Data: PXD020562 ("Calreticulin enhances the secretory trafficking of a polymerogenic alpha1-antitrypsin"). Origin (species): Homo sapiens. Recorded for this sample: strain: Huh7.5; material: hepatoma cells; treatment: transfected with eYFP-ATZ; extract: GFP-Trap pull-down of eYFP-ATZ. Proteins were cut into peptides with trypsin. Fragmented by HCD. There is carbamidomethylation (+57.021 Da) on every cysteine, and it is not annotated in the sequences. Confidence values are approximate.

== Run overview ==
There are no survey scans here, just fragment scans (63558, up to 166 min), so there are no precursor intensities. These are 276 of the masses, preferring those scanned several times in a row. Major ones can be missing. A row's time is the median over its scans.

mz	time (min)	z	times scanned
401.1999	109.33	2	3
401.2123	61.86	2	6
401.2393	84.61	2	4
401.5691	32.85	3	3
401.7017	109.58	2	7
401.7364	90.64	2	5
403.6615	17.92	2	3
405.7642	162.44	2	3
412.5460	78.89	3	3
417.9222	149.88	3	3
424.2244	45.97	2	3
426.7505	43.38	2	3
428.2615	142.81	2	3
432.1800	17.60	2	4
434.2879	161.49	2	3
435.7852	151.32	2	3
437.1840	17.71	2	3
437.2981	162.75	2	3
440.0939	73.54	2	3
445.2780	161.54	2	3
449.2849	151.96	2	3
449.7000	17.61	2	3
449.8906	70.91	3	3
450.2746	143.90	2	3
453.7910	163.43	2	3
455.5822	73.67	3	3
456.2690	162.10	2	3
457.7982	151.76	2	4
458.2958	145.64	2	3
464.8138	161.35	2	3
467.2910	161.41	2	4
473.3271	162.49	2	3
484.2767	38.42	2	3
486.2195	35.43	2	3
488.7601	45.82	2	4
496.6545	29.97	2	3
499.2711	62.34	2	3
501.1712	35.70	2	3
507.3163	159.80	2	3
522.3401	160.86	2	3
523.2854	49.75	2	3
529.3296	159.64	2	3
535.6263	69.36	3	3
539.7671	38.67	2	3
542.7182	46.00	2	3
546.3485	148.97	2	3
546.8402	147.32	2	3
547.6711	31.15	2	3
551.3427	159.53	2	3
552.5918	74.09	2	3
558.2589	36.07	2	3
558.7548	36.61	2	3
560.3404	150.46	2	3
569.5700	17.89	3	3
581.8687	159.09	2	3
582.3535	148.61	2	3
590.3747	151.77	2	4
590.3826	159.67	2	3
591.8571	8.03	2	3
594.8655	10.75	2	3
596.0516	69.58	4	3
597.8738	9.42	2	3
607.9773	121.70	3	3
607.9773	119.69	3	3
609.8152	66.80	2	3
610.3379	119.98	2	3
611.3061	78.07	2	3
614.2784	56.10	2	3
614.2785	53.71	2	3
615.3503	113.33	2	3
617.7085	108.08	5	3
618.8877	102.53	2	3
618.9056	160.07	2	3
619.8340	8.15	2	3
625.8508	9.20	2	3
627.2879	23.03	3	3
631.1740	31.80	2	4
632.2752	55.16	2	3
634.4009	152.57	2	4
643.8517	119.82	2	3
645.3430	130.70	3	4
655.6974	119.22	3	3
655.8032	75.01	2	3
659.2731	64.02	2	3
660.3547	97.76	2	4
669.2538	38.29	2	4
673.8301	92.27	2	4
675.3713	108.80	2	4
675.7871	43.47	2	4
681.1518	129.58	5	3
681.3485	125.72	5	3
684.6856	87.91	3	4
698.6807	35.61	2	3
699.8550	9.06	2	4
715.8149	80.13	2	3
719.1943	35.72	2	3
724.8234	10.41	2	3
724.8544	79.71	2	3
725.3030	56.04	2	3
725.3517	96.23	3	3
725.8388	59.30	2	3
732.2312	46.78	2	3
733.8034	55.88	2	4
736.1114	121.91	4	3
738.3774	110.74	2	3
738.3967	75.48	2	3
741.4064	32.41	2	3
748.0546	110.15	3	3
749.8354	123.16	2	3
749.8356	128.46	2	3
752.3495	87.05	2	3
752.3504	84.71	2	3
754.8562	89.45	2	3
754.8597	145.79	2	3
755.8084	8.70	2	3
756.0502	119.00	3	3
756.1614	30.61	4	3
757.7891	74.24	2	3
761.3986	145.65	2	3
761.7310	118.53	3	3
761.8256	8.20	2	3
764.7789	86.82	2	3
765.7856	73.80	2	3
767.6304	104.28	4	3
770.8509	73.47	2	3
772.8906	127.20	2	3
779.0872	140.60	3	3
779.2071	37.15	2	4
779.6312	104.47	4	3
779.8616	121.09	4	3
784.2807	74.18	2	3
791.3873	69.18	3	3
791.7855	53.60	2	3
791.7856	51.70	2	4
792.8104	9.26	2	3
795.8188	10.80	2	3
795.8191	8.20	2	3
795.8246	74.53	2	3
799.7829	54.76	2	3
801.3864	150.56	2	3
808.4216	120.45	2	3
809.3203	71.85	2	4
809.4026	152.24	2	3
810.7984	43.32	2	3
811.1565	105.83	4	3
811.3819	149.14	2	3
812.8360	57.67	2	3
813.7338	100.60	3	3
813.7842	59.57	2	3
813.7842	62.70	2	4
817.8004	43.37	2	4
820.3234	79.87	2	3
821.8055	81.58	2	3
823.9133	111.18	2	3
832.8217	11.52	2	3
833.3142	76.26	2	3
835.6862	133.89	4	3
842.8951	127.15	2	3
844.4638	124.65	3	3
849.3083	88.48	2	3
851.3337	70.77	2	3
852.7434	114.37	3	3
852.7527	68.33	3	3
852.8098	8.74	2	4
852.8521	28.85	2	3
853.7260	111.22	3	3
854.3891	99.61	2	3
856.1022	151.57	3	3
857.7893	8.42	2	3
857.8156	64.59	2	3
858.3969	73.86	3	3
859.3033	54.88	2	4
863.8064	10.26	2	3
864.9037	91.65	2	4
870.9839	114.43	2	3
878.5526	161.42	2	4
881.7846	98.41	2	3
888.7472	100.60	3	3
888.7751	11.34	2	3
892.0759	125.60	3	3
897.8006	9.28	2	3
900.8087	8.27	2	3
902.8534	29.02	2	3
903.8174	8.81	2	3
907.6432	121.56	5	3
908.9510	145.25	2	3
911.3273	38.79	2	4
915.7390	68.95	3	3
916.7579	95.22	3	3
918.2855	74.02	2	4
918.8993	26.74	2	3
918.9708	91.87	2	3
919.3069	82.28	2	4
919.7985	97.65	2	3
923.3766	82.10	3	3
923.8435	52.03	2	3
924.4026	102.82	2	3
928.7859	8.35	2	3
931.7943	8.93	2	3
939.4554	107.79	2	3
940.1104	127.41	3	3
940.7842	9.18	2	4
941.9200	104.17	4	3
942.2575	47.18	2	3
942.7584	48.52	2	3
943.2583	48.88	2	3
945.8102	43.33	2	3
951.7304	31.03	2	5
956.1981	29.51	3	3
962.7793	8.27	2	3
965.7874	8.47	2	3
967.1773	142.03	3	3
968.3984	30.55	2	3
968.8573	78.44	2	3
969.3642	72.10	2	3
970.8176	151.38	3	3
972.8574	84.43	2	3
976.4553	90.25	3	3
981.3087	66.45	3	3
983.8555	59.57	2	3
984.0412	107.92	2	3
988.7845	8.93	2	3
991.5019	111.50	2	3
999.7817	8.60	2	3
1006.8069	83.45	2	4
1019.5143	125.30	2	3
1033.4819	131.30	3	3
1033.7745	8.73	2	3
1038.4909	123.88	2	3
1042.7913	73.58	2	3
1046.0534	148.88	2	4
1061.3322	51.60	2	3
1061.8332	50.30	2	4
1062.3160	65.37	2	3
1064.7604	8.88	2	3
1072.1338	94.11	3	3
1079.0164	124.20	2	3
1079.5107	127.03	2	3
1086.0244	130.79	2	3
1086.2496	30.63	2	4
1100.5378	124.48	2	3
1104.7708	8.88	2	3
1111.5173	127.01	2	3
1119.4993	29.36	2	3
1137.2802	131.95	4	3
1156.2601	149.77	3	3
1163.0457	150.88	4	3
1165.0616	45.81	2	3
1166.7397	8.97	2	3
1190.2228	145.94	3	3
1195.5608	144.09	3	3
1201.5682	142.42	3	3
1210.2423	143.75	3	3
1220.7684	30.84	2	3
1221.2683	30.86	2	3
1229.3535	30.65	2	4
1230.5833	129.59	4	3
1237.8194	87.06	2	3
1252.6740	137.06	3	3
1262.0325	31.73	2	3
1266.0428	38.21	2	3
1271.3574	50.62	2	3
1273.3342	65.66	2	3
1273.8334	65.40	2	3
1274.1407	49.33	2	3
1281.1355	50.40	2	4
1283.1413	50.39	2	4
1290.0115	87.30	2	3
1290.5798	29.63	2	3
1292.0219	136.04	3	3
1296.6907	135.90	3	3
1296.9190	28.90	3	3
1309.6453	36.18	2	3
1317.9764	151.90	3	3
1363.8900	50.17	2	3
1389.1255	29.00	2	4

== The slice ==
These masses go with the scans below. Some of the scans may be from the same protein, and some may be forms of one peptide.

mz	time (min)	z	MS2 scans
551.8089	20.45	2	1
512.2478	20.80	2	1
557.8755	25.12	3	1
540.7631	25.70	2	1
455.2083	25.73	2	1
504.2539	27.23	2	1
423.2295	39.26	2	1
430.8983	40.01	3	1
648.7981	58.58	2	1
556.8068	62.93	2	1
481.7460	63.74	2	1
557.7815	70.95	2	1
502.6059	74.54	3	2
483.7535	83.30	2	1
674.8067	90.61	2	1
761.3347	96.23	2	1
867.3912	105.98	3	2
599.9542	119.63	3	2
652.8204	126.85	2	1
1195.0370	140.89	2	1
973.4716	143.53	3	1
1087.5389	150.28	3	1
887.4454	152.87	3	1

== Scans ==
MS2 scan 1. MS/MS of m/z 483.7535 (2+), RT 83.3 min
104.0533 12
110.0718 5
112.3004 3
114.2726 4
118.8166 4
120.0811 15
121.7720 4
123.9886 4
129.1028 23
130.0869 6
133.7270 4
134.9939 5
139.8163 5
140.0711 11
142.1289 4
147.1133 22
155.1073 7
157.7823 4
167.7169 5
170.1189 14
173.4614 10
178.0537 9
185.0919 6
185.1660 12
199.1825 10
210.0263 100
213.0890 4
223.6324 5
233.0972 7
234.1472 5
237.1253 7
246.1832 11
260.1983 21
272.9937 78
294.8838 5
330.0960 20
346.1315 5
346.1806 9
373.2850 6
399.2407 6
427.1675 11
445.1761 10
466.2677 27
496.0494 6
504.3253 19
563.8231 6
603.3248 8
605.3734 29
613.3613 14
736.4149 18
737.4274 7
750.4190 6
Best candidate: ETMTMILK (almost certain, 99%)
From: Ribosomal protein S6 kinase alpha-3 (RPS6KA3, P51812)
Fragment matches:
104.0533 12 immonium M
110.0718 5 ?
112.3004 3 ?
114.2726 4 ?
118.8166 4 ?
120.0811 15 ?
121.7720 4 ?
123.9886 4 ?
129.1028 23 y1-18
130.0869 6 y1-17
133.7270 4 ?
134.9939 5 ?
139.8163 5 ?
140.0711 11 ?
142.1289 4 ?
147.1133 22 y1
155.1073 7 ?
157.7823 4 ?
167.7169 5 ?
170.1189 14 ?
173.4614 10 ?
178.0537 9 ?
185.0919 6 ?
185.1660 12 ?
199.1825 10 ?
210.0263 100 ?
213.0890 4 b2-18
223.6324 5 ?
233.0972 7 ?
234.1472 5 ?
237.1253 7 ?
246.1832 11 ?
260.1983 21 y2
272.9937 78 ?
294.8838 5 ?
330.0960 20 ?
346.1315 5 ?
346.1806 9 int TMI
373.2850 6 y3
399.2407 6 ?
427.1675 11 ?
445.1761 10 b4-18
466.2677 27 ?
496.0494 6 ?
504.3253 19 y4
563.8231 6 ?
603.3248 8 ?
605.3734 29 y5
613.3613 14 ?
736.4149 18 y6
737.4274 7 ?
750.4190 6 ?

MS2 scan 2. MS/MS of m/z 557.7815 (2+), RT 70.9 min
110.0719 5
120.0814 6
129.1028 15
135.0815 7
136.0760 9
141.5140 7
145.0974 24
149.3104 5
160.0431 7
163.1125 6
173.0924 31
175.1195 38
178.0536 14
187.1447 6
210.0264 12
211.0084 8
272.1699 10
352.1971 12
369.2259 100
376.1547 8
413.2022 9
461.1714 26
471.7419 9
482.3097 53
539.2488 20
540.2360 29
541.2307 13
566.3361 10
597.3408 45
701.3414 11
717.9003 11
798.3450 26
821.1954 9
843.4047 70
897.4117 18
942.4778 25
Best candidate: VM[+15.9949]VDGDIPPR (highly likely, 95%)
From: Protein spire homolog 2 (SPIRE2, Q8WWL2)
Fragment matches:
110.0719 5 ?
120.0814 6 ?
129.1028 15 ?
135.0815 7 ?
136.0760 9 ?
141.5140 7 ?
145.0974 24 ?
149.3104 5 ?
160.0431 7 ?
163.1125 6 ?
173.0924 31 ?
175.1195 38 y1
178.0536 14 ?
187.1447 6 ?
210.0264 12 ?
211.0084 8 ?
272.1699 10 y2
352.1971 12 y3-17
369.2259 100 y3
376.1547 8 ?
413.2022 9 ?
461.1714 26 ?
471.7419 9 ?
482.3097 53 y4
539.2488 20 ?
540.2360 29 ?
541.2307 13 ?
566.3361 10 ?
597.3408 45 y5
701.3414 11 ?
717.9003 11 ?
798.3450 26 ?
821.1954 9 ?
843.4047 70 b8
897.4117 18 ?
942.4778 25 ?

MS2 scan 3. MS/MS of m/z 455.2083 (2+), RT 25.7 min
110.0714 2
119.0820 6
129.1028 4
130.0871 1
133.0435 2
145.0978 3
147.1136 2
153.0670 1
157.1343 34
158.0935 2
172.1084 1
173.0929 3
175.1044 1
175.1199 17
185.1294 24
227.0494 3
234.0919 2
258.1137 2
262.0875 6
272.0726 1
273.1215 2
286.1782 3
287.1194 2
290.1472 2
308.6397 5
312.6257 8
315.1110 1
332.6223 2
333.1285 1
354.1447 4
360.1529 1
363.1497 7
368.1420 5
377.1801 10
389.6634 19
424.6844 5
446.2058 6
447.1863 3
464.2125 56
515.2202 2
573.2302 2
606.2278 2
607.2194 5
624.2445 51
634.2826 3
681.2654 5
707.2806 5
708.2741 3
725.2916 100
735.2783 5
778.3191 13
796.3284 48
Best candidate: LATCSSDR (almost certain, 99%)
From: Protein SEC13 homolog (SEC13, P55735)
Fragment matches:
110.0714 2 ?
119.0820 6 ?
129.1028 4 ?
130.0871 1 ?
133.0435 2 immonium C(cam)
145.0978 3 int AT-28
147.1136 2 ?
153.0670 1 ?
157.1343 34 a2
158.0935 2 y1-17
172.1084 1 ?
173.0929 3 int AT
175.1044 1 ?
175.1199 17 y1
185.1294 24 b2
227.0494 3 ?
234.0919 2 int TC-28
258.1137 2 ?
262.0875 6 int TC
272.0726 1 ?
273.1215 2 y2-17
286.1782 3 b3
287.1194 2 ?
290.1472 2 y2
308.6397 5 ?
312.6257 8 y5^2
315.1110 1 ?
332.6223 2 ?
333.1285 1 ?
354.1447 4 y6-18^2
360.1529 1 y3-17
363.1497 7 y6^2
368.1420 5 ?
377.1801 10 y3
389.6634 19 y7-18^2
424.6844 5 ?
446.2058 6 b4
447.1863 3 y4-17
464.2125 56 y4
515.2202 2 ?
573.2302 2 ?
606.2278 2 y5-18
607.2194 5 y5-17
624.2445 51 y5
634.2826 3 ?
681.2654 5 ?
707.2806 5 y6-18
708.2741 3 ?
725.2916 100 y6
735.2783 5 ?
778.3191 13 y7-18
796.3284 48 y7

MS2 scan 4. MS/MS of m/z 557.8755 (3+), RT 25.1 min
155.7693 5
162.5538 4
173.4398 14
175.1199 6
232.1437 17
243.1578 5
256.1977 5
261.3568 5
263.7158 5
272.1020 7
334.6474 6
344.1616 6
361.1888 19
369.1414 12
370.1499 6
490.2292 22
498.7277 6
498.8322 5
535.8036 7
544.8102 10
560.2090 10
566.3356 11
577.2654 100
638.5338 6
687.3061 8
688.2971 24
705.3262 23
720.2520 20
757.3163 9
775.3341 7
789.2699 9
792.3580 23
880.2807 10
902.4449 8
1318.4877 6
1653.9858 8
Best candidate: YGHSDCCSQSEEGR (almost certain, 99%)
From: Alpha-fetoprotein (AFP, P02771)
Fragment matches:
155.7693 5 ?
162.5538 4 ?
173.4398 14 ?
175.1199 6 y1
232.1437 17 y2
243.1578 5 ?
256.1977 5 ?
261.3568 5 ?
263.7158 5 ?
272.1020 7 ?
334.6474 6 ?
344.1616 6 y3-17
361.1888 19 y3
369.1414 12 ?
370.1499 6 ?
490.2292 22 y4
498.7277 6 ?
498.8322 5 ?
535.8036 7 ?
544.8102 10 ?
560.2090 10 b5
566.3356 11 ?
577.2654 100 y5
638.5338 6 ?
687.3061 8 y6-18
688.2971 24 y6-17
705.3262 23 y6
720.2520 20 b6
757.3163 9 ?
775.3341 7 y7-17
789.2699 9 ?
792.3580 23 y7
880.2807 10 b7
902.4449 8 ?
1318.4877 6 ?
1653.9858 8 ?

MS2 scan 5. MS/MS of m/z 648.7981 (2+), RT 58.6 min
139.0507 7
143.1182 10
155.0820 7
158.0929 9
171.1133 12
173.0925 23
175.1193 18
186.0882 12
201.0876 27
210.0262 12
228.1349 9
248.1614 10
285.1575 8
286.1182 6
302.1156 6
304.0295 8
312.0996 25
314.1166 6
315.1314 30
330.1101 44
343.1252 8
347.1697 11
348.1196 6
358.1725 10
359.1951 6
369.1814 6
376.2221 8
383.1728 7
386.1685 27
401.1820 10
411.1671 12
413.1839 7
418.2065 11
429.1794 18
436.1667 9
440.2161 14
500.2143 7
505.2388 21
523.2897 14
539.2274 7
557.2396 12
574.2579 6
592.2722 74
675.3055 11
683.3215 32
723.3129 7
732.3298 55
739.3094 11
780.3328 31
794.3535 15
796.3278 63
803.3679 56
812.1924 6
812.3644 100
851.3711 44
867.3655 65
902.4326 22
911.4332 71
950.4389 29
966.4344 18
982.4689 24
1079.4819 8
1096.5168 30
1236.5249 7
Best candidate: AENAVECFQTK (almost certain, 99%)
From: Alpha-fetoprotein (AFP, P02771)
Fragment matches:
139.0507 7 ?
143.1182 10 ?
155.0820 7 ?
158.0929 9 ?
171.1133 12 ?
173.0925 23 a2
175.1193 18 ?
186.0882 12 ?
201.0876 27 b2
210.0262 12 ?
228.1349 9 ?
248.1614 10 y2
285.1575 8 int NAV
286.1182 6 ?
302.1156 6 ?
304.0295 8 ?
312.0996 25 ?
314.1166 6 ?
315.1314 30 b3
330.1101 44 ?
343.1252 8 ?
347.1697 11 ?
348.1196 6 ?
358.1725 10 a4
359.1951 6 y3-17
369.1814 6 ?
376.2221 8 y3
383.1728 7 ?
386.1685 27 b4
401.1820 10 ?
411.1671 12 ?
413.1839 7 ?
418.2065 11 ?
429.1794 18 ?
436.1667 9 int CFQ
440.2161 14 ?
500.2143 7 ?
505.2388 21 ?
523.2897 14 y4
539.2274 7 ?
557.2396 12 ?
574.2579 6 ?
592.2722 74 ?
675.3055 11 ?
683.3215 32 y5
723.3129 7 ?
732.3298 55 ?
739.3094 11 ?
780.3328 31 ?
794.3535 15 y6-18
796.3278 63 ?
803.3679 56 ?
812.1924 6 ?
812.3644 100 y6
851.3711 44 ?
867.3655 65 ?
902.4326 22 ?
911.4332 71 y7
950.4389 29 ?
966.4344 18 ?
982.4689 24 y8
1079.4819 8 y9-17
1096.5168 30 y9
1236.5249 7 ?

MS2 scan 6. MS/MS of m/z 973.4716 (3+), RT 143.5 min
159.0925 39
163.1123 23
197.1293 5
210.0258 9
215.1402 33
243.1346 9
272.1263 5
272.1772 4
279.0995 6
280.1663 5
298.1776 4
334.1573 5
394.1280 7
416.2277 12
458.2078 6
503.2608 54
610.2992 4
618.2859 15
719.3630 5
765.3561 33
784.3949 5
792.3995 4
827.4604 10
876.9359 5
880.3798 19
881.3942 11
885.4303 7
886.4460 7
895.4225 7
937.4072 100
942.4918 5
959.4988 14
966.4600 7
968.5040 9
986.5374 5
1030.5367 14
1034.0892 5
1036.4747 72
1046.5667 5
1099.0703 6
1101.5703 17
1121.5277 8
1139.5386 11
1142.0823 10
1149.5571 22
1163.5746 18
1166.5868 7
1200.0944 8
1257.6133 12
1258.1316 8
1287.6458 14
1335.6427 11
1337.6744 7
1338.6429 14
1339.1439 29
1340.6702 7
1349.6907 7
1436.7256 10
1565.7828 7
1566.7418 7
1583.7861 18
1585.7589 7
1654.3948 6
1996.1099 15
Best candidate: EIYDDSFIRPVTFWIVGDFDSPSGR (almost certain, 99%)
From: UDP-glucose:glycoprotein glucosyltransferase 1 (UGGT1, Q9NYU2)
Fragment matches:
159.0925 39 immonium W
163.1123 23 ?
197.1293 5 int PV
210.0258 9 ?
215.1402 33 a2
243.1346 9 b2
272.1263 5 int VGD
272.1772 4 ?
279.0995 6 int YD
280.1663 5 int PVT-18
298.1776 4 int PVT
334.1573 5 int FW
394.1280 7 int YDD
416.2277 12 y4
458.2078 6 ?
503.2608 54 y5
610.2992 4 ?
618.2859 15 y6
719.3630 5 ?
765.3561 33 y7
784.3949 5 ?
792.3995 4 b13^2
827.4604 10 ?
876.9359 5 ?
880.3798 19 y8
881.3942 11 ?
885.4303 7 b14^2
886.4460 7 ?
895.4225 7 ?
937.4072 100 y9
942.4918 5 ?
959.4988 14 y17-18^2
966.4600 7 ?
968.5040 9 y17^2
986.5374 5 ?
1030.5367 14 ?
1034.0892 5 ?
1036.4747 72 y10
1046.5667 5 ?
1099.0703 6 ?
1101.5703 17 ?
1121.5277 8 b9-18
1139.5386 11 b9
1142.0823 10 y20^2
1149.5571 22 y11
1163.5746 18 ?
1166.5868 7 ?
1200.0944 8 ?
1257.6133 12 ?
1258.1316 8 ?
1287.6458 14 ?
1335.6427 11 b11
1337.6744 7 ?
1338.6429 14 y23^2
1339.1439 29 y23^2+i
1340.6702 7 ?
1349.6907 7 ?
1436.7256 10 b12
1565.7828 7 b13-18
1566.7418 7 b13-17
1583.7861 18 b13
1585.7589 7 ?
1654.3948 6 ?
1996.1099 15 ?

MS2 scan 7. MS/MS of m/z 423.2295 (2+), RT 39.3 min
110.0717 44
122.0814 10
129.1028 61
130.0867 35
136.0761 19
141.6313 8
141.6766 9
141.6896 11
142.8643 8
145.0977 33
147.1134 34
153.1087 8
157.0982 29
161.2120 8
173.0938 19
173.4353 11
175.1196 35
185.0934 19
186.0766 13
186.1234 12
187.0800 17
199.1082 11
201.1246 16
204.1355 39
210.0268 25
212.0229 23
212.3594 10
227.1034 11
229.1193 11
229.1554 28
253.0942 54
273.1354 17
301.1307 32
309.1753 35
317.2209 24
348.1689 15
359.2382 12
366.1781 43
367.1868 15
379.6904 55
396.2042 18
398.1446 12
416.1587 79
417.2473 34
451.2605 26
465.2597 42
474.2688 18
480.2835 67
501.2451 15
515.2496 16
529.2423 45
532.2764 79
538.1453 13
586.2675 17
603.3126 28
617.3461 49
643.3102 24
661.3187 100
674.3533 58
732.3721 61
Best candidate: IDHYLGK (almost certain, 99%)
From: Glucose-6-phosphate 1-dehydrogenase (G6PD, P11413)
Fragment matches:
110.0717 44 immonium H
122.0814 10 ?
129.1028 61 y1-18
130.0867 35 y1-17
136.0761 19 immonium Y
141.6313 8 ?
141.6766 9 ?
141.6896 11 ?
142.8643 8 ?
145.0977 33 ?
147.1134 34 y1
153.1087 8 ?
157.0982 29 ?
161.2120 8 ?
173.0938 19 ?
173.4353 11 ?
175.1196 35 ?
185.0934 19 ?
186.0766 13 ?
186.1234 12 y2-18
187.0800 17 ?
199.1082 11 ?
201.1246 16 a2
204.1355 39 y2
210.0268 25 ?
212.0229 23 ?
212.3594 10 ?
227.1034 11 ?
229.1193 11 b2
229.1554 28 ?
253.0942 54 ?
273.1354 17 ?
301.1307 32 ?
309.1753 35 y5^2
317.2209 24 y3
348.1689 15 b3-18
359.2382 12 ?
366.1781 43 b3
367.1868 15 ?
379.6904 55 ?
396.2042 18 ?
398.1446 12 ?
416.1587 79 int DHY
417.2473 34 ?
451.2605 26 ?
465.2597 42 ?
474.2688 18 ?
480.2835 67 y4
501.2451 15 a4
515.2496 16 ?
529.2423 45 b4
532.2764 79 ?
538.1453 13 ?
586.2675 17 ?
603.3126 28 ?
617.3461 49 y5
643.3102 24 ?
661.3187 100 ?
674.3533 58 ?
732.3721 61 y6

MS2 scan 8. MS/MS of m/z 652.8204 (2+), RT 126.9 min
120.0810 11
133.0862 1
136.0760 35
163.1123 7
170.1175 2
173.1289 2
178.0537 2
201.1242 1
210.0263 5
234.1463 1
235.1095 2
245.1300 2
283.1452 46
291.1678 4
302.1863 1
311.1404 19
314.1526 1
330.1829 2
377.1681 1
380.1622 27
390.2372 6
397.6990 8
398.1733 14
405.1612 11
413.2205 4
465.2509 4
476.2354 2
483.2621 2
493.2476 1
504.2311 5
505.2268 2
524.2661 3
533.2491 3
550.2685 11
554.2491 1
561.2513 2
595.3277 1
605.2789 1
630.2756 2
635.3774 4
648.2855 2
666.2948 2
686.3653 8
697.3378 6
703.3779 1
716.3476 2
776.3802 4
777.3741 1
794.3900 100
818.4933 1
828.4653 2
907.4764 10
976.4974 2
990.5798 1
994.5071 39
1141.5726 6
Best candidate: YFSLPFCVGSK (almost certain, 99%)
From: Transmembrane 9 superfamily member 3 (TM9SF3, Q9HD45)
Fragment matches:
120.0810 11 immonium F
133.0862 1 ?
136.0760 35 immonium Y
163.1123 7 ?
170.1175 2 ?
173.1289 2 int SL-28
178.0537 2 ?
201.1242 1 int SL
210.0263 5 ?
234.1463 1 y2
235.1095 2 int FS
245.1300 2 int PF
283.1452 46 a2
291.1678 4 y3
302.1863 1 ?
311.1404 19 b2
314.1526 1 ?
330.1829 2 ?
377.1681 1 ?
380.1622 27 b3-18
390.2372 6 y4
397.6990 8 y7^2
398.1733 14 b3
405.1612 11 int PFC
413.2205 4 ?
465.2509 4 ?
476.2354 2 ?
483.2621 2 ?
493.2476 1 b4-18
504.2311 5 int PFCV
505.2268 2 ?
524.2661 3 ?
533.2491 3 ?
550.2685 11 y5
554.2491 1 ?
561.2513 2 int PFCVG
595.3277 1 ?
605.2789 1 ?
630.2756 2 ?
635.3774 4 ?
648.2855 2 int PFCVGS
666.2948 2 ?
686.3653 8 ?
697.3378 6 y6
703.3779 1 ?
716.3476 2 ?
776.3802 4 y7-18
777.3741 1 ?
794.3900 100 y7
818.4933 1 ?
828.4653 2 ?
907.4764 10 y8
976.4974 2 y9-18
990.5798 1 ?
994.5071 39 y9
1141.5726 6 y10

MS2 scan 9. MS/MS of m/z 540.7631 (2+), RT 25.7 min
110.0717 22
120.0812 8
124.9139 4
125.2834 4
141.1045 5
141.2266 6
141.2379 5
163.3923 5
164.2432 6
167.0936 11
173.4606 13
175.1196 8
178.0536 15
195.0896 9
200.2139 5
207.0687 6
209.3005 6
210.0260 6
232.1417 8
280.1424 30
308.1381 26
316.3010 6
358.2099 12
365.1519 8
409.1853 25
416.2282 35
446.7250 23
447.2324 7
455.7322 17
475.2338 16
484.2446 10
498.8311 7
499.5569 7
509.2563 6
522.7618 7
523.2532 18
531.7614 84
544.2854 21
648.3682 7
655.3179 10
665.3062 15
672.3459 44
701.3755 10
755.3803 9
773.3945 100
Best candidate: [+42.0106]-AGHTQQPSGR (almost certain, 99%)
From: Asc-type amino acid transporter 1 (SLC7A10, Q9NS82)
Fragment matches:
110.0717 22 immonium H
120.0812 8 ?
124.9139 4 ?
125.2834 4 ?
141.1045 5 ?
141.2266 6 ?
141.2379 5 ?
163.3923 5 ?
164.2432 6 ?
167.0936 11 int GH-28
173.4606 13 ?
175.1196 8 y1
178.0536 15 ?
195.0896 9 int GH
200.2139 5 ?
207.0687 6 ?
209.3005 6 ?
210.0260 6 ?
232.1417 8 y2
280.1424 30 a3
308.1381 26 b3
316.3010 6 ?
358.2099 12 ?
365.1519 8 ?
409.1853 25 b4
416.2282 35 y4
446.7250 23 y8-18^2
447.2324 7 ?
455.7322 17 y8^2
475.2338 16 y9-18^2
484.2446 10 y9^2
498.8311 7 ?
499.5569 7 ?
509.2563 6 ?
522.7618 7 ?
523.2532 18 ?
531.7614 84 prec-18^2
544.2854 21 y5
648.3682 7 ?
655.3179 10 y6-17
665.3062 15 b6
672.3459 44 y6
701.3755 10 ?
755.3803 9 y7-18
773.3945 100 y7

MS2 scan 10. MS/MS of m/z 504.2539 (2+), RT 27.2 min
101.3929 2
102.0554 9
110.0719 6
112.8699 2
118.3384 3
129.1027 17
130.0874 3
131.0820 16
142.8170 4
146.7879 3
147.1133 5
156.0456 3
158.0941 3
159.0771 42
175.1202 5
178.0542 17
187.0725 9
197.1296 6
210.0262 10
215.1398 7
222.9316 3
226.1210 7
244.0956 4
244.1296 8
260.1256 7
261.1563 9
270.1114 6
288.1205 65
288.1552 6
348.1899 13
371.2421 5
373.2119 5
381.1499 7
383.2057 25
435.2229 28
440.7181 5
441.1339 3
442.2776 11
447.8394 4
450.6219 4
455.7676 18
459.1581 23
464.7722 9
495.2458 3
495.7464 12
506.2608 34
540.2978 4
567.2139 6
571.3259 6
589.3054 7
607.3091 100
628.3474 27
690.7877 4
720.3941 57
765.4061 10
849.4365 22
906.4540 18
Best candidate: TGEITASSNK (almost certain, 99%)
From: Nuclear protein localization protein 4 homolog (NPLOC4, Q8TAT6)
Fragment matches:
101.3929 2 ?
102.0554 9 immonium E
110.0719 6 ?
112.8699 2 ?
118.3384 3 ?
129.1027 17 y1-18
130.0874 3 y1-17
131.0820 16 a2
142.8170 4 ?
146.7879 3 ?
147.1133 5 y1
156.0456 3 ?
158.0941 3 ?
159.0771 42 b2
175.1202 5 ?
178.0542 17 ?
187.0725 9 int GE
197.1296 6 int IT-18
210.0262 10 ?
215.1398 7 int IT
222.9316 3 ?
226.1210 7 ?
244.0956 4 ?
244.1296 8 y2-17
260.1256 7 a3
261.1563 9 y2
270.1114 6 b3-18
288.1205 65 b3
288.1552 6 ?
348.1899 13 y3
371.2421 5 ?
373.2119 5 int ITAS
381.1499 7 ?
383.2057 25 ?
435.2229 28 y4
440.7181 5 ?
441.1339 3 ?
442.2776 11 ?
447.8394 4 ?
450.6219 4 ?
455.7676 18 ?
459.1581 23 ?
464.7722 9 ?
495.2458 3 ?
495.7464 12 prec-17^2
506.2608 34 y5
540.2978 4 ?
567.2139 6 ?
571.3259 6 ?
589.3054 7 ?
607.3091 100 y6
628.3474 27 ?
690.7877 4 ?
720.3941 57 y7
765.4061 10 ?
849.4365 22 y8
906.4540 18 y9

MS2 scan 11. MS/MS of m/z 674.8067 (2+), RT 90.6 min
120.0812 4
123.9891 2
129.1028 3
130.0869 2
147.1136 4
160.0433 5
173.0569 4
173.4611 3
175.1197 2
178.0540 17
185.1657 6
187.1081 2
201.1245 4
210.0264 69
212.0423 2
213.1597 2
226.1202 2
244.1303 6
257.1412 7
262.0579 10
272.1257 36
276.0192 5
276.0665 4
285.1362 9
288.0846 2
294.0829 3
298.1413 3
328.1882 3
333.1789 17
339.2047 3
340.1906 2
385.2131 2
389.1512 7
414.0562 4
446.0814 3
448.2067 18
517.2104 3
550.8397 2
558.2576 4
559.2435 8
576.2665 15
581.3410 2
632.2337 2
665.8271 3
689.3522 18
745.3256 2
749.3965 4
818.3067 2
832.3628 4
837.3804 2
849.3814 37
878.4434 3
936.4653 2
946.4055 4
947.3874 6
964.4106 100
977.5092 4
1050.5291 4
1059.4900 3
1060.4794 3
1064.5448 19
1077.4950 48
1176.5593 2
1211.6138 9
Best candidate: GDVLDCLQDGEK (almost certain, 99%)
From: Alpha-fetoprotein (AFP, P02771)
Fragment matches:
120.0812 4 ?
123.9891 2 ?
129.1028 3 y1-18
130.0869 2 y1-17
147.1136 4 y1
160.0433 5 ?
173.0569 4 b2
173.4611 3 ?
175.1197 2 ?
178.0540 17 ?
185.1657 6 int VL-28
187.1081 2 ?
201.1245 4 ?
210.0264 69 ?
212.0423 2 ?
213.1597 2 int VL
226.1202 2 ?
244.1303 6 a3
257.1412 7 ?
262.0579 10 ?
272.1257 36 b3
276.0192 5 ?
276.0665 4 int DC
285.1362 9 ?
288.0846 2 ?
294.0829 3 ?
298.1413 3 ?
328.1882 3 int DVL
333.1789 17 y3
339.2047 3 ?
340.1906 2 ?
385.2131 2 b4
389.1512 7 int LDC
414.0562 4 ?
446.0814 3 ?
448.2067 18 y4
517.2104 3 int DCLQ
550.8397 2 ?
558.2576 4 y5-18
559.2435 8 y5-17
576.2665 15 y5
581.3410 2 ?
632.2337 2 ?
665.8271 3 ?
689.3522 18 y6
745.3256 2 ?
749.3965 4 ?
818.3067 2 ?
832.3628 4 y7-17
837.3804 2 ?
849.3814 37 y7
878.4434 3 ?
936.4653 2 ?
946.4055 4 y8-18
947.3874 6 y8-17
964.4106 100 y8
977.5092 4 ?
1050.5291 4 ?
1059.4900 3 y9-18
1060.4794 3 ?
1064.5448 19 ?
1077.4950 48 y9
1176.5593 2 y10
1211.6138 9 ?
Apparently also in the isolation window: HFSVEGQLEFR (2+, m/z 674.84): 175.1197 = y1, 285.1362 = b2, 749.3965 = y6, 878.4434 = y7, 977.5092 = y8, 1064.5448 = y9, 1211.6138 = y10

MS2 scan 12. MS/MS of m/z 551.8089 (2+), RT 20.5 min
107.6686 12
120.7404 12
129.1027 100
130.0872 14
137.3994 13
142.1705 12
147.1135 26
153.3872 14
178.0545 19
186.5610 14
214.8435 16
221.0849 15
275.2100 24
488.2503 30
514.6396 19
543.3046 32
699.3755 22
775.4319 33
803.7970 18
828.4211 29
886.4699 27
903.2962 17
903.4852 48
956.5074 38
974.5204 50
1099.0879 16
Best candidate: KAQIEEEKK (almost certain, 99%)
From: N-alpha-acetyltransferase 15, NatA auxiliary subunit (NAA15, Q9BXJ9)
Fragment matches:
107.6686 12 ?
120.7404 12 ?
129.1027 100 y1-18
130.0872 14 y1-17
137.3994 13 ?
142.1705 12 ?
147.1135 26 y1
153.3872 14 ?
178.0545 19 ?
186.5610 14 ?
214.8435 16 ?
221.0849 15 ?
275.2100 24 y2
488.2503 30 ?
514.6396 19 ?
543.3046 32 prec-17^2
699.3755 22 b6
775.4319 33 y6
803.7970 18 ?
828.4211 29 b7
886.4699 27 y7-17
903.2962 17 ?
903.4852 48 y7
956.5074 38 b8
974.5204 50 y8
1099.0879 16 ?

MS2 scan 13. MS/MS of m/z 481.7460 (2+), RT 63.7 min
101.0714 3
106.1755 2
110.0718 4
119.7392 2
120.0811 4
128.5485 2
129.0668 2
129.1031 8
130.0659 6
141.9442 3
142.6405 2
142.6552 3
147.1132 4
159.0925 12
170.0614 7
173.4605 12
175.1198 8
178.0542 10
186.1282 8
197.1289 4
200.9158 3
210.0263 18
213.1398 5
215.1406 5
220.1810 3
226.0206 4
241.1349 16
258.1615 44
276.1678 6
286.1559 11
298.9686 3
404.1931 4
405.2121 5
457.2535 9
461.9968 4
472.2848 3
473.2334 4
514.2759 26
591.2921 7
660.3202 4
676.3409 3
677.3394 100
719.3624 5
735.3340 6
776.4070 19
Best candidate: WVYGPGGAR (almost certain, 99%)
From: Dynactin subunit 3 (DCTN3, O75935)
Fragment matches:
101.0714 3 int GA-28
106.1755 2 ?
110.0718 4 ?
119.7392 2 ?
120.0811 4 ?
128.5485 2 ?
129.0668 2 int GA
129.1031 8 ?
130.0659 6 ?
141.9442 3 ?
142.6405 2 ?
142.6552 3 ?
147.1132 4 ?
159.0925 12 immonium W
170.0614 7 ?
173.4605 12 ?
175.1198 8 y1
178.0542 10 ?
186.1282 8 ?
197.1289 4 ?
200.9158 3 ?
210.0263 18 ?
213.1398 5 ?
215.1406 5 ?
220.1810 3 ?
226.0206 4 ?
241.1349 16 ?
258.1615 44 a2
276.1678 6 ?
286.1559 11 b2
298.9686 3 ?
404.1931 4 ?
405.2121 5 ?
457.2535 9 y5
461.9968 4 ?
472.2848 3 ?
473.2334 4 prec-17^2
514.2759 26 y6
591.2921 7 ?
660.3202 4 b6
676.3409 3 ?
677.3394 100 y7
719.3624 5 ?
735.3340 6 ?
776.4070 19 y8

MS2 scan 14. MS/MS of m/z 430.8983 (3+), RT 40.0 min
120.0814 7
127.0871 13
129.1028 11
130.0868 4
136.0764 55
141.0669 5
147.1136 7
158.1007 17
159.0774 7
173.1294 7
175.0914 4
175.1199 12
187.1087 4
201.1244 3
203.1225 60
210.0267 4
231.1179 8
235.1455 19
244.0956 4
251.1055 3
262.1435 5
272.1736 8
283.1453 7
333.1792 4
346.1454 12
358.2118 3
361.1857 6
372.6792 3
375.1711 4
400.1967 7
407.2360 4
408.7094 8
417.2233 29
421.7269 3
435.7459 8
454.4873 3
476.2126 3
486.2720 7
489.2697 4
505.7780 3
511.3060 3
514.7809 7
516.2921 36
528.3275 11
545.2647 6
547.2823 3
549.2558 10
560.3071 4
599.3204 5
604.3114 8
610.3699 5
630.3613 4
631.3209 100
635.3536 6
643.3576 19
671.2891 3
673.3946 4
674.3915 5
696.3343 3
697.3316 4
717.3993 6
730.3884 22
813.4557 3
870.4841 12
Best candidate: YVGTGGIDQKPR (almost certain, 99%)
From: Cell surface hyaluronidase CEMIP2 (CEMIP2, Q9UHN6)
Fragment matches:
120.0814 7 ?
127.0871 13 ?
129.1028 11 ?
130.0868 4 ?
136.0764 55 immonium Y
141.0669 5 ?
147.1136 7 ?
158.1007 17 ?
159.0774 7 ?
173.1294 7 ?
175.0914 4 ?
175.1199 12 y1
187.1087 4 ?
201.1244 3 ?
203.1225 60 ?
210.0267 4 ?
231.1179 8 ?
235.1455 19 a2
244.0956 4 ?
251.1055 3 ?
262.1435 5 ?
272.1736 8 y2
283.1453 7 ?
333.1792 4 ?
346.1454 12 ?
358.2118 3 ?
361.1857 6 ?
372.6792 3 ?
375.1711 4 ?
400.1967 7 ?
407.2360 4 y7^2
408.7094 8 ?
417.2233 29 ?
421.7269 3 ?
435.7459 8 y8^2
454.4873 3 ?
476.2126 3 ?
486.2720 7 y9^2
489.2697 4 ?
505.7780 3 y10-18^2
511.3060 3 y4-17
514.7809 7 y10^2
516.2921 36 ?
528.3275 11 y4
545.2647 6 ?
547.2823 3 ?
549.2558 10 ?
560.3071 4 ?
599.3204 5 ?
604.3114 8 ?
610.3699 5 ?
630.3613 4 ?
631.3209 100 ?
635.3536 6 ?
643.3576 19 y5
671.2891 3 ?
673.3946 4 ?
674.3915 5 ?
696.3343 3 ?
697.3316 4 ?
717.3993 6 ?
730.3884 22 ?
813.4557 3 y7
870.4841 12 y8
Apparently also in the isolation window: MVDVGGQR (2+, m/z 431.22): 231.1179 = b2, 346.1454 = b3, 417.2233 = y4, 516.2921 = y5, 631.3209 = y6, 730.3884 = y7

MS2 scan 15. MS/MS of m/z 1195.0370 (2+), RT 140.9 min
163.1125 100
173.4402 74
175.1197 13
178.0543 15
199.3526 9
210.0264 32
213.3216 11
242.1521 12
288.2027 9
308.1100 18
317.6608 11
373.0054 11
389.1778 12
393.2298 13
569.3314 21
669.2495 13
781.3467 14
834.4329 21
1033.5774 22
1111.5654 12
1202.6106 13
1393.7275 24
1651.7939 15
Best candidate: FCLEGMEESGSEGLDELIFAR (highly likely, 90%)
From: Cytosolic non-specific dipeptidase (CNDP2, Q96KP4)
Fragment matches:
163.1125 100 ?
173.4402 74 ?
175.1197 13 y1
178.0543 15 ?
199.3526 9 ?
210.0264 32 ?
213.3216 11 ?
242.1521 12 ?
288.2027 9 ?
308.1100 18 b2
317.6608 11 ?
373.0054 11 ?
389.1778 12 ?
393.2298 13 y3
569.3314 21 ?
669.2495 13 ?
781.3467 14 ?
834.4329 21 ?
1033.5774 22 y9
1111.5654 12 ?
1202.6106 13 ?
1393.7275 24 y13
1651.7939 15 y15

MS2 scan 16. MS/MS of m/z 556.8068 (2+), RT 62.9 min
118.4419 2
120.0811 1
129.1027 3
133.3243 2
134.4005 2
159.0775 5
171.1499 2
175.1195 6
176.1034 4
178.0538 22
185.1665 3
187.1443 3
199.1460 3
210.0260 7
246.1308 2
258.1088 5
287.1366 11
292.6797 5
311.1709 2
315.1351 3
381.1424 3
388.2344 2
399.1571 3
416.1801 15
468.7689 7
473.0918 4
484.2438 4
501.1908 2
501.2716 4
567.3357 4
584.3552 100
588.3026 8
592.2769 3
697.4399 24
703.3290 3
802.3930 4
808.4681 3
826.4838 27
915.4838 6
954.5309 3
Best candidate: TGQEIPVNVR (almost certain, 99%)
From: Cytosolic non-specific dipeptidase (CNDP2, Q96KP4)
Fragment matches:
118.4419 2 ?
120.0811 1 ?
129.1027 3 ?
133.3243 2 ?
134.4005 2 ?
159.0775 5 b2
171.1499 2 ?
175.1195 6 y1
176.1034 4 ?
178.0538 22 ?
185.1665 3 ?
187.1443 3 ?
199.1460 3 ?
210.0260 7 ?
246.1308 2 ?
258.1088 5 int QE
287.1366 11 b3
292.6797 5 y5^2
311.1709 2 int PVN
315.1351 3 ?
381.1424 3 ?
388.2344 2 y3
399.1571 3 b4-17
416.1801 15 b4
468.7689 7 y8-18^2
473.0918 4 ?
484.2438 4 ?
501.1908 2 ?
501.2716 4 ?
567.3357 4 ?
584.3552 100 y5
588.3026 8 ?
592.2769 3 ?
697.4399 24 y6
703.3290 3 ?
802.3930 4 ?
808.4681 3 y7-18
826.4838 27 y7
915.4838 6 ?
954.5309 3 ?

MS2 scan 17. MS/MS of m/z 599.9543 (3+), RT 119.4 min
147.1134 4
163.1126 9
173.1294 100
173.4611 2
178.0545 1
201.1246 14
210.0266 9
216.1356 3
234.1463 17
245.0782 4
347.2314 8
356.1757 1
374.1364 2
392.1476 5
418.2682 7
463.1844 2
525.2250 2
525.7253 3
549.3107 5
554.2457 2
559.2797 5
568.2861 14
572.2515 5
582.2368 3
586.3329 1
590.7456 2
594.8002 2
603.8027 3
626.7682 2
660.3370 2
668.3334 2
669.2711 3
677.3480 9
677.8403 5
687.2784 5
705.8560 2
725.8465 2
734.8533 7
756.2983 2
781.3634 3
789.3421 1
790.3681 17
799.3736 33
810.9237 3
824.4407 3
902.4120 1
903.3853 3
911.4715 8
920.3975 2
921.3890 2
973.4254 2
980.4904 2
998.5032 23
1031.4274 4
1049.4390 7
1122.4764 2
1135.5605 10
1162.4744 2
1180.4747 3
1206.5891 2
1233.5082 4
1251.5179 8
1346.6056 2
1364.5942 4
Best candidate: SIEDFAHSSFQMALSK (almost certain, 99%)
From: Isocitrate dehydrogenase [NADP] cytoplasmic (IDH1, O75874)
Fragment matches:
147.1134 4 y1
163.1126 9 ?
173.1294 100 a2
173.4611 2 ?
178.0545 1 ?
201.1246 14 b2
210.0266 9 ?
216.1356 3 y2-18
234.1463 17 y2
245.0782 4 int ED
347.2314 8 y3
356.1757 1 int FAH
374.1364 2 int EDF-18
392.1476 5 int EDF
418.2682 7 y4
463.1844 2 int EDFA
525.2250 2 ?
525.7253 3 ?
549.3107 5 y5
554.2457 2 ?
559.2797 5 y10-18^2
568.2861 14 y10^2
572.2515 5 ?
582.2368 3 ?
586.3329 1 ?
590.7456 2 ?
594.8002 2 y11-18^2
603.8027 3 y11^2
626.7682 2 ?
660.3370 2 y6-17
668.3334 2 y12-18^2
669.2711 3 ?
677.3480 9 ?
677.8403 5 ?
687.2784 5 ?
705.8560 2 ?
725.8465 2 y13-18^2
734.8533 7 y13^2
756.2983 2 ?
781.3634 3 ?
789.3421 1 ?
790.3681 17 y14-18^2
799.3736 33 y14^2
810.9237 3 ?
824.4407 3 y7
902.4120 1 ?
903.3853 3 ?
911.4715 8 y8
920.3975 2 ?
921.3890 2 ?
973.4254 2 ?
980.4904 2 y9-18
998.5032 23 y9
1031.4274 4 ?
1049.4390 7 ?
1122.4764 2 ?
1135.5605 10 y10
1162.4744 2 ?
1180.4747 3 ?
1206.5891 2 ?
1233.5082 4 ?
1251.5179 8 ?
1346.6056 2 ?
1364.5942 4 ?

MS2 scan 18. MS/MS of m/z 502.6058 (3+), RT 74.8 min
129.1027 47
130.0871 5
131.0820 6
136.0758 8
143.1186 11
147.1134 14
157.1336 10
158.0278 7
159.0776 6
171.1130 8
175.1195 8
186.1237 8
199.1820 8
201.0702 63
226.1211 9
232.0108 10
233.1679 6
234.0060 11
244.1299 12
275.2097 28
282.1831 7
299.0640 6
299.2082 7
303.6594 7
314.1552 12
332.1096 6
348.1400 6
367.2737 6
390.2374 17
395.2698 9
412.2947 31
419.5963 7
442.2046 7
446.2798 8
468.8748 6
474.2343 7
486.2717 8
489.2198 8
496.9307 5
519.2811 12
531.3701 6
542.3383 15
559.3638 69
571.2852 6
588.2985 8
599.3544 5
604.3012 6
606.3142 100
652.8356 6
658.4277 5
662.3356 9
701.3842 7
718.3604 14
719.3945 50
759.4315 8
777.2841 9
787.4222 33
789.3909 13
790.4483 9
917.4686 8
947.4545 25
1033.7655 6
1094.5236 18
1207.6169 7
Best candidate: not identified

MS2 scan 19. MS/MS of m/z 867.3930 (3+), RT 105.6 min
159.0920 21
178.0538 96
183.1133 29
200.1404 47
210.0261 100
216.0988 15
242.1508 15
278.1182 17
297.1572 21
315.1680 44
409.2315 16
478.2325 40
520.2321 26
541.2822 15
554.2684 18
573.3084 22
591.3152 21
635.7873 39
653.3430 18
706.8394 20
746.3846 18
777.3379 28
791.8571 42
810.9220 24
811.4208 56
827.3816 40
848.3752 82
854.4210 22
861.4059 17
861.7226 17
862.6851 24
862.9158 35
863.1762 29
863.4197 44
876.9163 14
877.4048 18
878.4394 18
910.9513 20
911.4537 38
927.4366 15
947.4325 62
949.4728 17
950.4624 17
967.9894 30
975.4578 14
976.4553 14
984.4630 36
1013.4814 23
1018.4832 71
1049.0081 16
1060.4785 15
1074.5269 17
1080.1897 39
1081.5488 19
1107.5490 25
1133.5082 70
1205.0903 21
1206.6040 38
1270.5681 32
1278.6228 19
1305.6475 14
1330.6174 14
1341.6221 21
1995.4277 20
Best candidate: no reliable match

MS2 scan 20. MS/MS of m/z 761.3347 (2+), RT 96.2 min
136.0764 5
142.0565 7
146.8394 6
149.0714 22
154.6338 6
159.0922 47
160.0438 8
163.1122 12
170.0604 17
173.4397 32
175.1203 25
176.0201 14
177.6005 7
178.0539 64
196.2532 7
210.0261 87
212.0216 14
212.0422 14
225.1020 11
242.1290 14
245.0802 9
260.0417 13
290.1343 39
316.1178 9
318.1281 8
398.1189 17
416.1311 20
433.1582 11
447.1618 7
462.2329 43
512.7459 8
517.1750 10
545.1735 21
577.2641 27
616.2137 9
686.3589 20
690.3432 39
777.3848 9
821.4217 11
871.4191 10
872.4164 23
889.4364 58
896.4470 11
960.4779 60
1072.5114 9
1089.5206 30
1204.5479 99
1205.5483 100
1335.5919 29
Best candidate: WMDEAQALDTADR (almost certain, 99%)
From: N-alpha-acetyltransferase 15, NatA auxiliary subunit (NAA15, Q9BXJ9)
Fragment matches:
136.0764 5 ?
142.0565 7 ?
146.8394 6 ?
149.0714 22 ?
154.6338 6 ?
159.0922 47 immonium W
160.0438 8 ?
163.1122 12 ?
170.0604 17 ?
173.4397 32 ?
175.1203 25 y1
176.0201 14 ?
177.6005 7 ?
178.0539 64 ?
196.2532 7 ?
210.0261 87 ?
212.0216 14 ?
212.0422 14 ?
225.1020 11 ?
242.1290 14 ?
245.0802 9 ?
260.0417 13 ?
290.1343 39 a2
316.1178 9 int DEA
318.1281 8 b2
398.1189 17 ?
416.1311 20 ?
433.1582 11 b3
447.1618 7 ?
462.2329 43 y4
512.7459 8 ?
517.1750 10 ?
545.1735 21 ?
577.2641 27 y5
616.2137 9 ?
686.3589 20 ?
690.3432 39 y6
777.3848 9 ?
821.4217 11 ?
871.4191 10 ?
872.4164 23 y8-17
889.4364 58 y8
896.4470 11 ?
960.4779 60 y9
1072.5114 9 ?
1089.5206 30 y10
1204.5479 99 y11
1205.5483 100 y11+i
1335.5919 29 y12

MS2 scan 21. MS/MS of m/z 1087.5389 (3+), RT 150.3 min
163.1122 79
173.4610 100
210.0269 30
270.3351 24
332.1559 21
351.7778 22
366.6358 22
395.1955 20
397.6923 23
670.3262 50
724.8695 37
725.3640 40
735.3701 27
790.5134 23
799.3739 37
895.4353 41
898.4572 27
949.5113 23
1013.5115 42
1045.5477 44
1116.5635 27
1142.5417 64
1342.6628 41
Best candidate: LDNNKELAFFANALEEVSIETIEAGFM[+15.9949]TK (highly likely, 90%)
From: Isocitrate dehydrogenase [NADP] cytoplasmic (IDH1, O75874)
Fragment matches:
163.1122 79 ?
173.4610 100 ?
210.0269 30 ?
270.3351 24 ?
332.1559 21 ?
351.7778 22 ?
366.6358 22 ?
395.1955 20 y3
397.6923 23 ?
670.3262 50 y6
724.8695 37 b13^2
725.3640 40 ?
735.3701 27 y7-64
790.5134 23 ?
799.3739 37 y7
895.4353 41 y8-17
898.4572 27 b8
949.5113 23 ?
1013.5115 42 y9
1045.5477 44 b9
1116.5635 27 ?
1142.5417 64 y10
1342.6628 41 y12

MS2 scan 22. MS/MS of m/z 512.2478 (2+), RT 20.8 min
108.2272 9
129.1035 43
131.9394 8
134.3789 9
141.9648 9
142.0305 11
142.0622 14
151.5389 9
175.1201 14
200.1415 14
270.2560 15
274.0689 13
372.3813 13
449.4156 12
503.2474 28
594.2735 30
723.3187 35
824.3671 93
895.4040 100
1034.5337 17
Best candidate: KATEGSGSMR (almost certain, 99%)
From: E3 UFM1-protein ligase 1 (UFL1, O94874)
Fragment matches:
108.2272 9 ?
129.1035 43 ?
131.9394 8 ?
134.3789 9 ?
141.9648 9 ?
142.0305 11 ?
142.0622 14 ?
151.5389 9 ?
175.1201 14 y1
200.1415 14 b2
270.2560 15 ?
274.0689 13 ?
372.3813 13 ?
449.4156 12 ?
503.2474 28 prec-18^2
594.2735 30 y6
723.3187 35 y7
824.3671 93 y8
895.4040 100 y9
1034.5337 17 ?

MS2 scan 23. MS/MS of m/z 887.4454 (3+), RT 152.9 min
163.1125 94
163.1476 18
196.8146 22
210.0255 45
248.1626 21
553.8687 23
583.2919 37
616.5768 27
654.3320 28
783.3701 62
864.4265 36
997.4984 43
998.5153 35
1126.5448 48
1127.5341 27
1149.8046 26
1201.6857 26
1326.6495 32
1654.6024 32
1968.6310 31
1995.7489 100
Best candidate: ELAFFANALEEVSIETIEAGFMTK (highly likely, 90%)
From: Isocitrate dehydrogenase [NADP] cytoplasmic (IDH1, O75874)
Fragment matches:
163.1125 94 ?
163.1476 18 ?
196.8146 22 ?
210.0255 45 ?
248.1626 21 y2
553.8687 23 ?
583.2919 37 y5
616.5768 27 ?
654.3320 28 y6
783.3701 62 y7
864.4265 36 b8
997.4984 43 y9
998.5153 35 ?
1126.5448 48 y10
1127.5341 27 ?
1149.8046 26 ?
1201.6857 26 ?
1326.6495 32 y12
1654.6024 32 ?
1968.6310 31 ?
1995.7489 100 ?

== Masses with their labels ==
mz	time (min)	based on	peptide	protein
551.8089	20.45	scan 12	KAQIEEEKK	NAA15
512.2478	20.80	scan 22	KATEGSGSMR	UFL1
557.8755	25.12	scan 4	YGHSDCCSQSEEGR	AFP
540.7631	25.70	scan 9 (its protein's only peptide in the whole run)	[+42.0106]-AGHTQQPSGR	SLC7A10 (rests on one peptide)
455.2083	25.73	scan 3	LATCSSDR	SEC13
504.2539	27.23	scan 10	TGEITASSNK	NPLOC4
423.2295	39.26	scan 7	IDHYLGK	G6PD
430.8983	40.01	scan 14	YVGTGGIDQKPR	CEMIP2
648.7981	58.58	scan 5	AENAVECFQTK	AFP
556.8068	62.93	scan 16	TGQEIPVNVR	CNDP2
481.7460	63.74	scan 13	WVYGPGGAR	DCTN3
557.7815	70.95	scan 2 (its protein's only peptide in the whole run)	VM[+15.9949]VDGDIPPR	SPIRE2 (rests on one peptide)
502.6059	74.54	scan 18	unassigned	-
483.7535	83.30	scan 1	ETMTMILK	RPS6KA3
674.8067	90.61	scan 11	GDVLDCLQDGEK	AFP
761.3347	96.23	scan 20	WMDEAQALDTADR	NAA15
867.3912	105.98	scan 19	unassigned	-
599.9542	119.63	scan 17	SIEDFAHSSFQMALSK	IDH1
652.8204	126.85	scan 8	YFSLPFCVGSK	TM9SF3
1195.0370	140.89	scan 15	FCLEGMEESGSEGLDELIFAR	CNDP2
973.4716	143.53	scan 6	EIYDDSFIRPVTFWIVGDFDSPSGR	UGGT1
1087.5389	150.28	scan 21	LDNNKELAFFANALEEVSIETIEAGFM[+15.9949]TK	IDH1
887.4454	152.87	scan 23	ELAFFANALEEVSIETIEAGFMTK	IDH1

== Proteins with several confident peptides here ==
- Scans 4, 5 and 11: 3 peptides of Alpha-fetoprotein (AFP, P02771). These scans cover residues 108-121, 195-205 and 272-283 of its 609 residues.
- Scans 12 and 20: 2 peptides of N-alpha-acetyltransferase 15, NatA auxiliary subunit (NAA15, Q9BXJ9). These scans cover residues 430-442 and 605-613 of its 866 residues.
- Scans 15 and 16: 2 peptides of Cytosolic non-specific dipeptidase (CNDP2, Q96KP4). These scans cover residues 150-180 of its 475 residues.
- Scans 17, 21 and 23: 3 peptides of Isocitrate dehydrogenase [NADP] cytoplasmic (IDH1, O75874). These scans cover residues 188-203 and 346-374 of its 414 residues.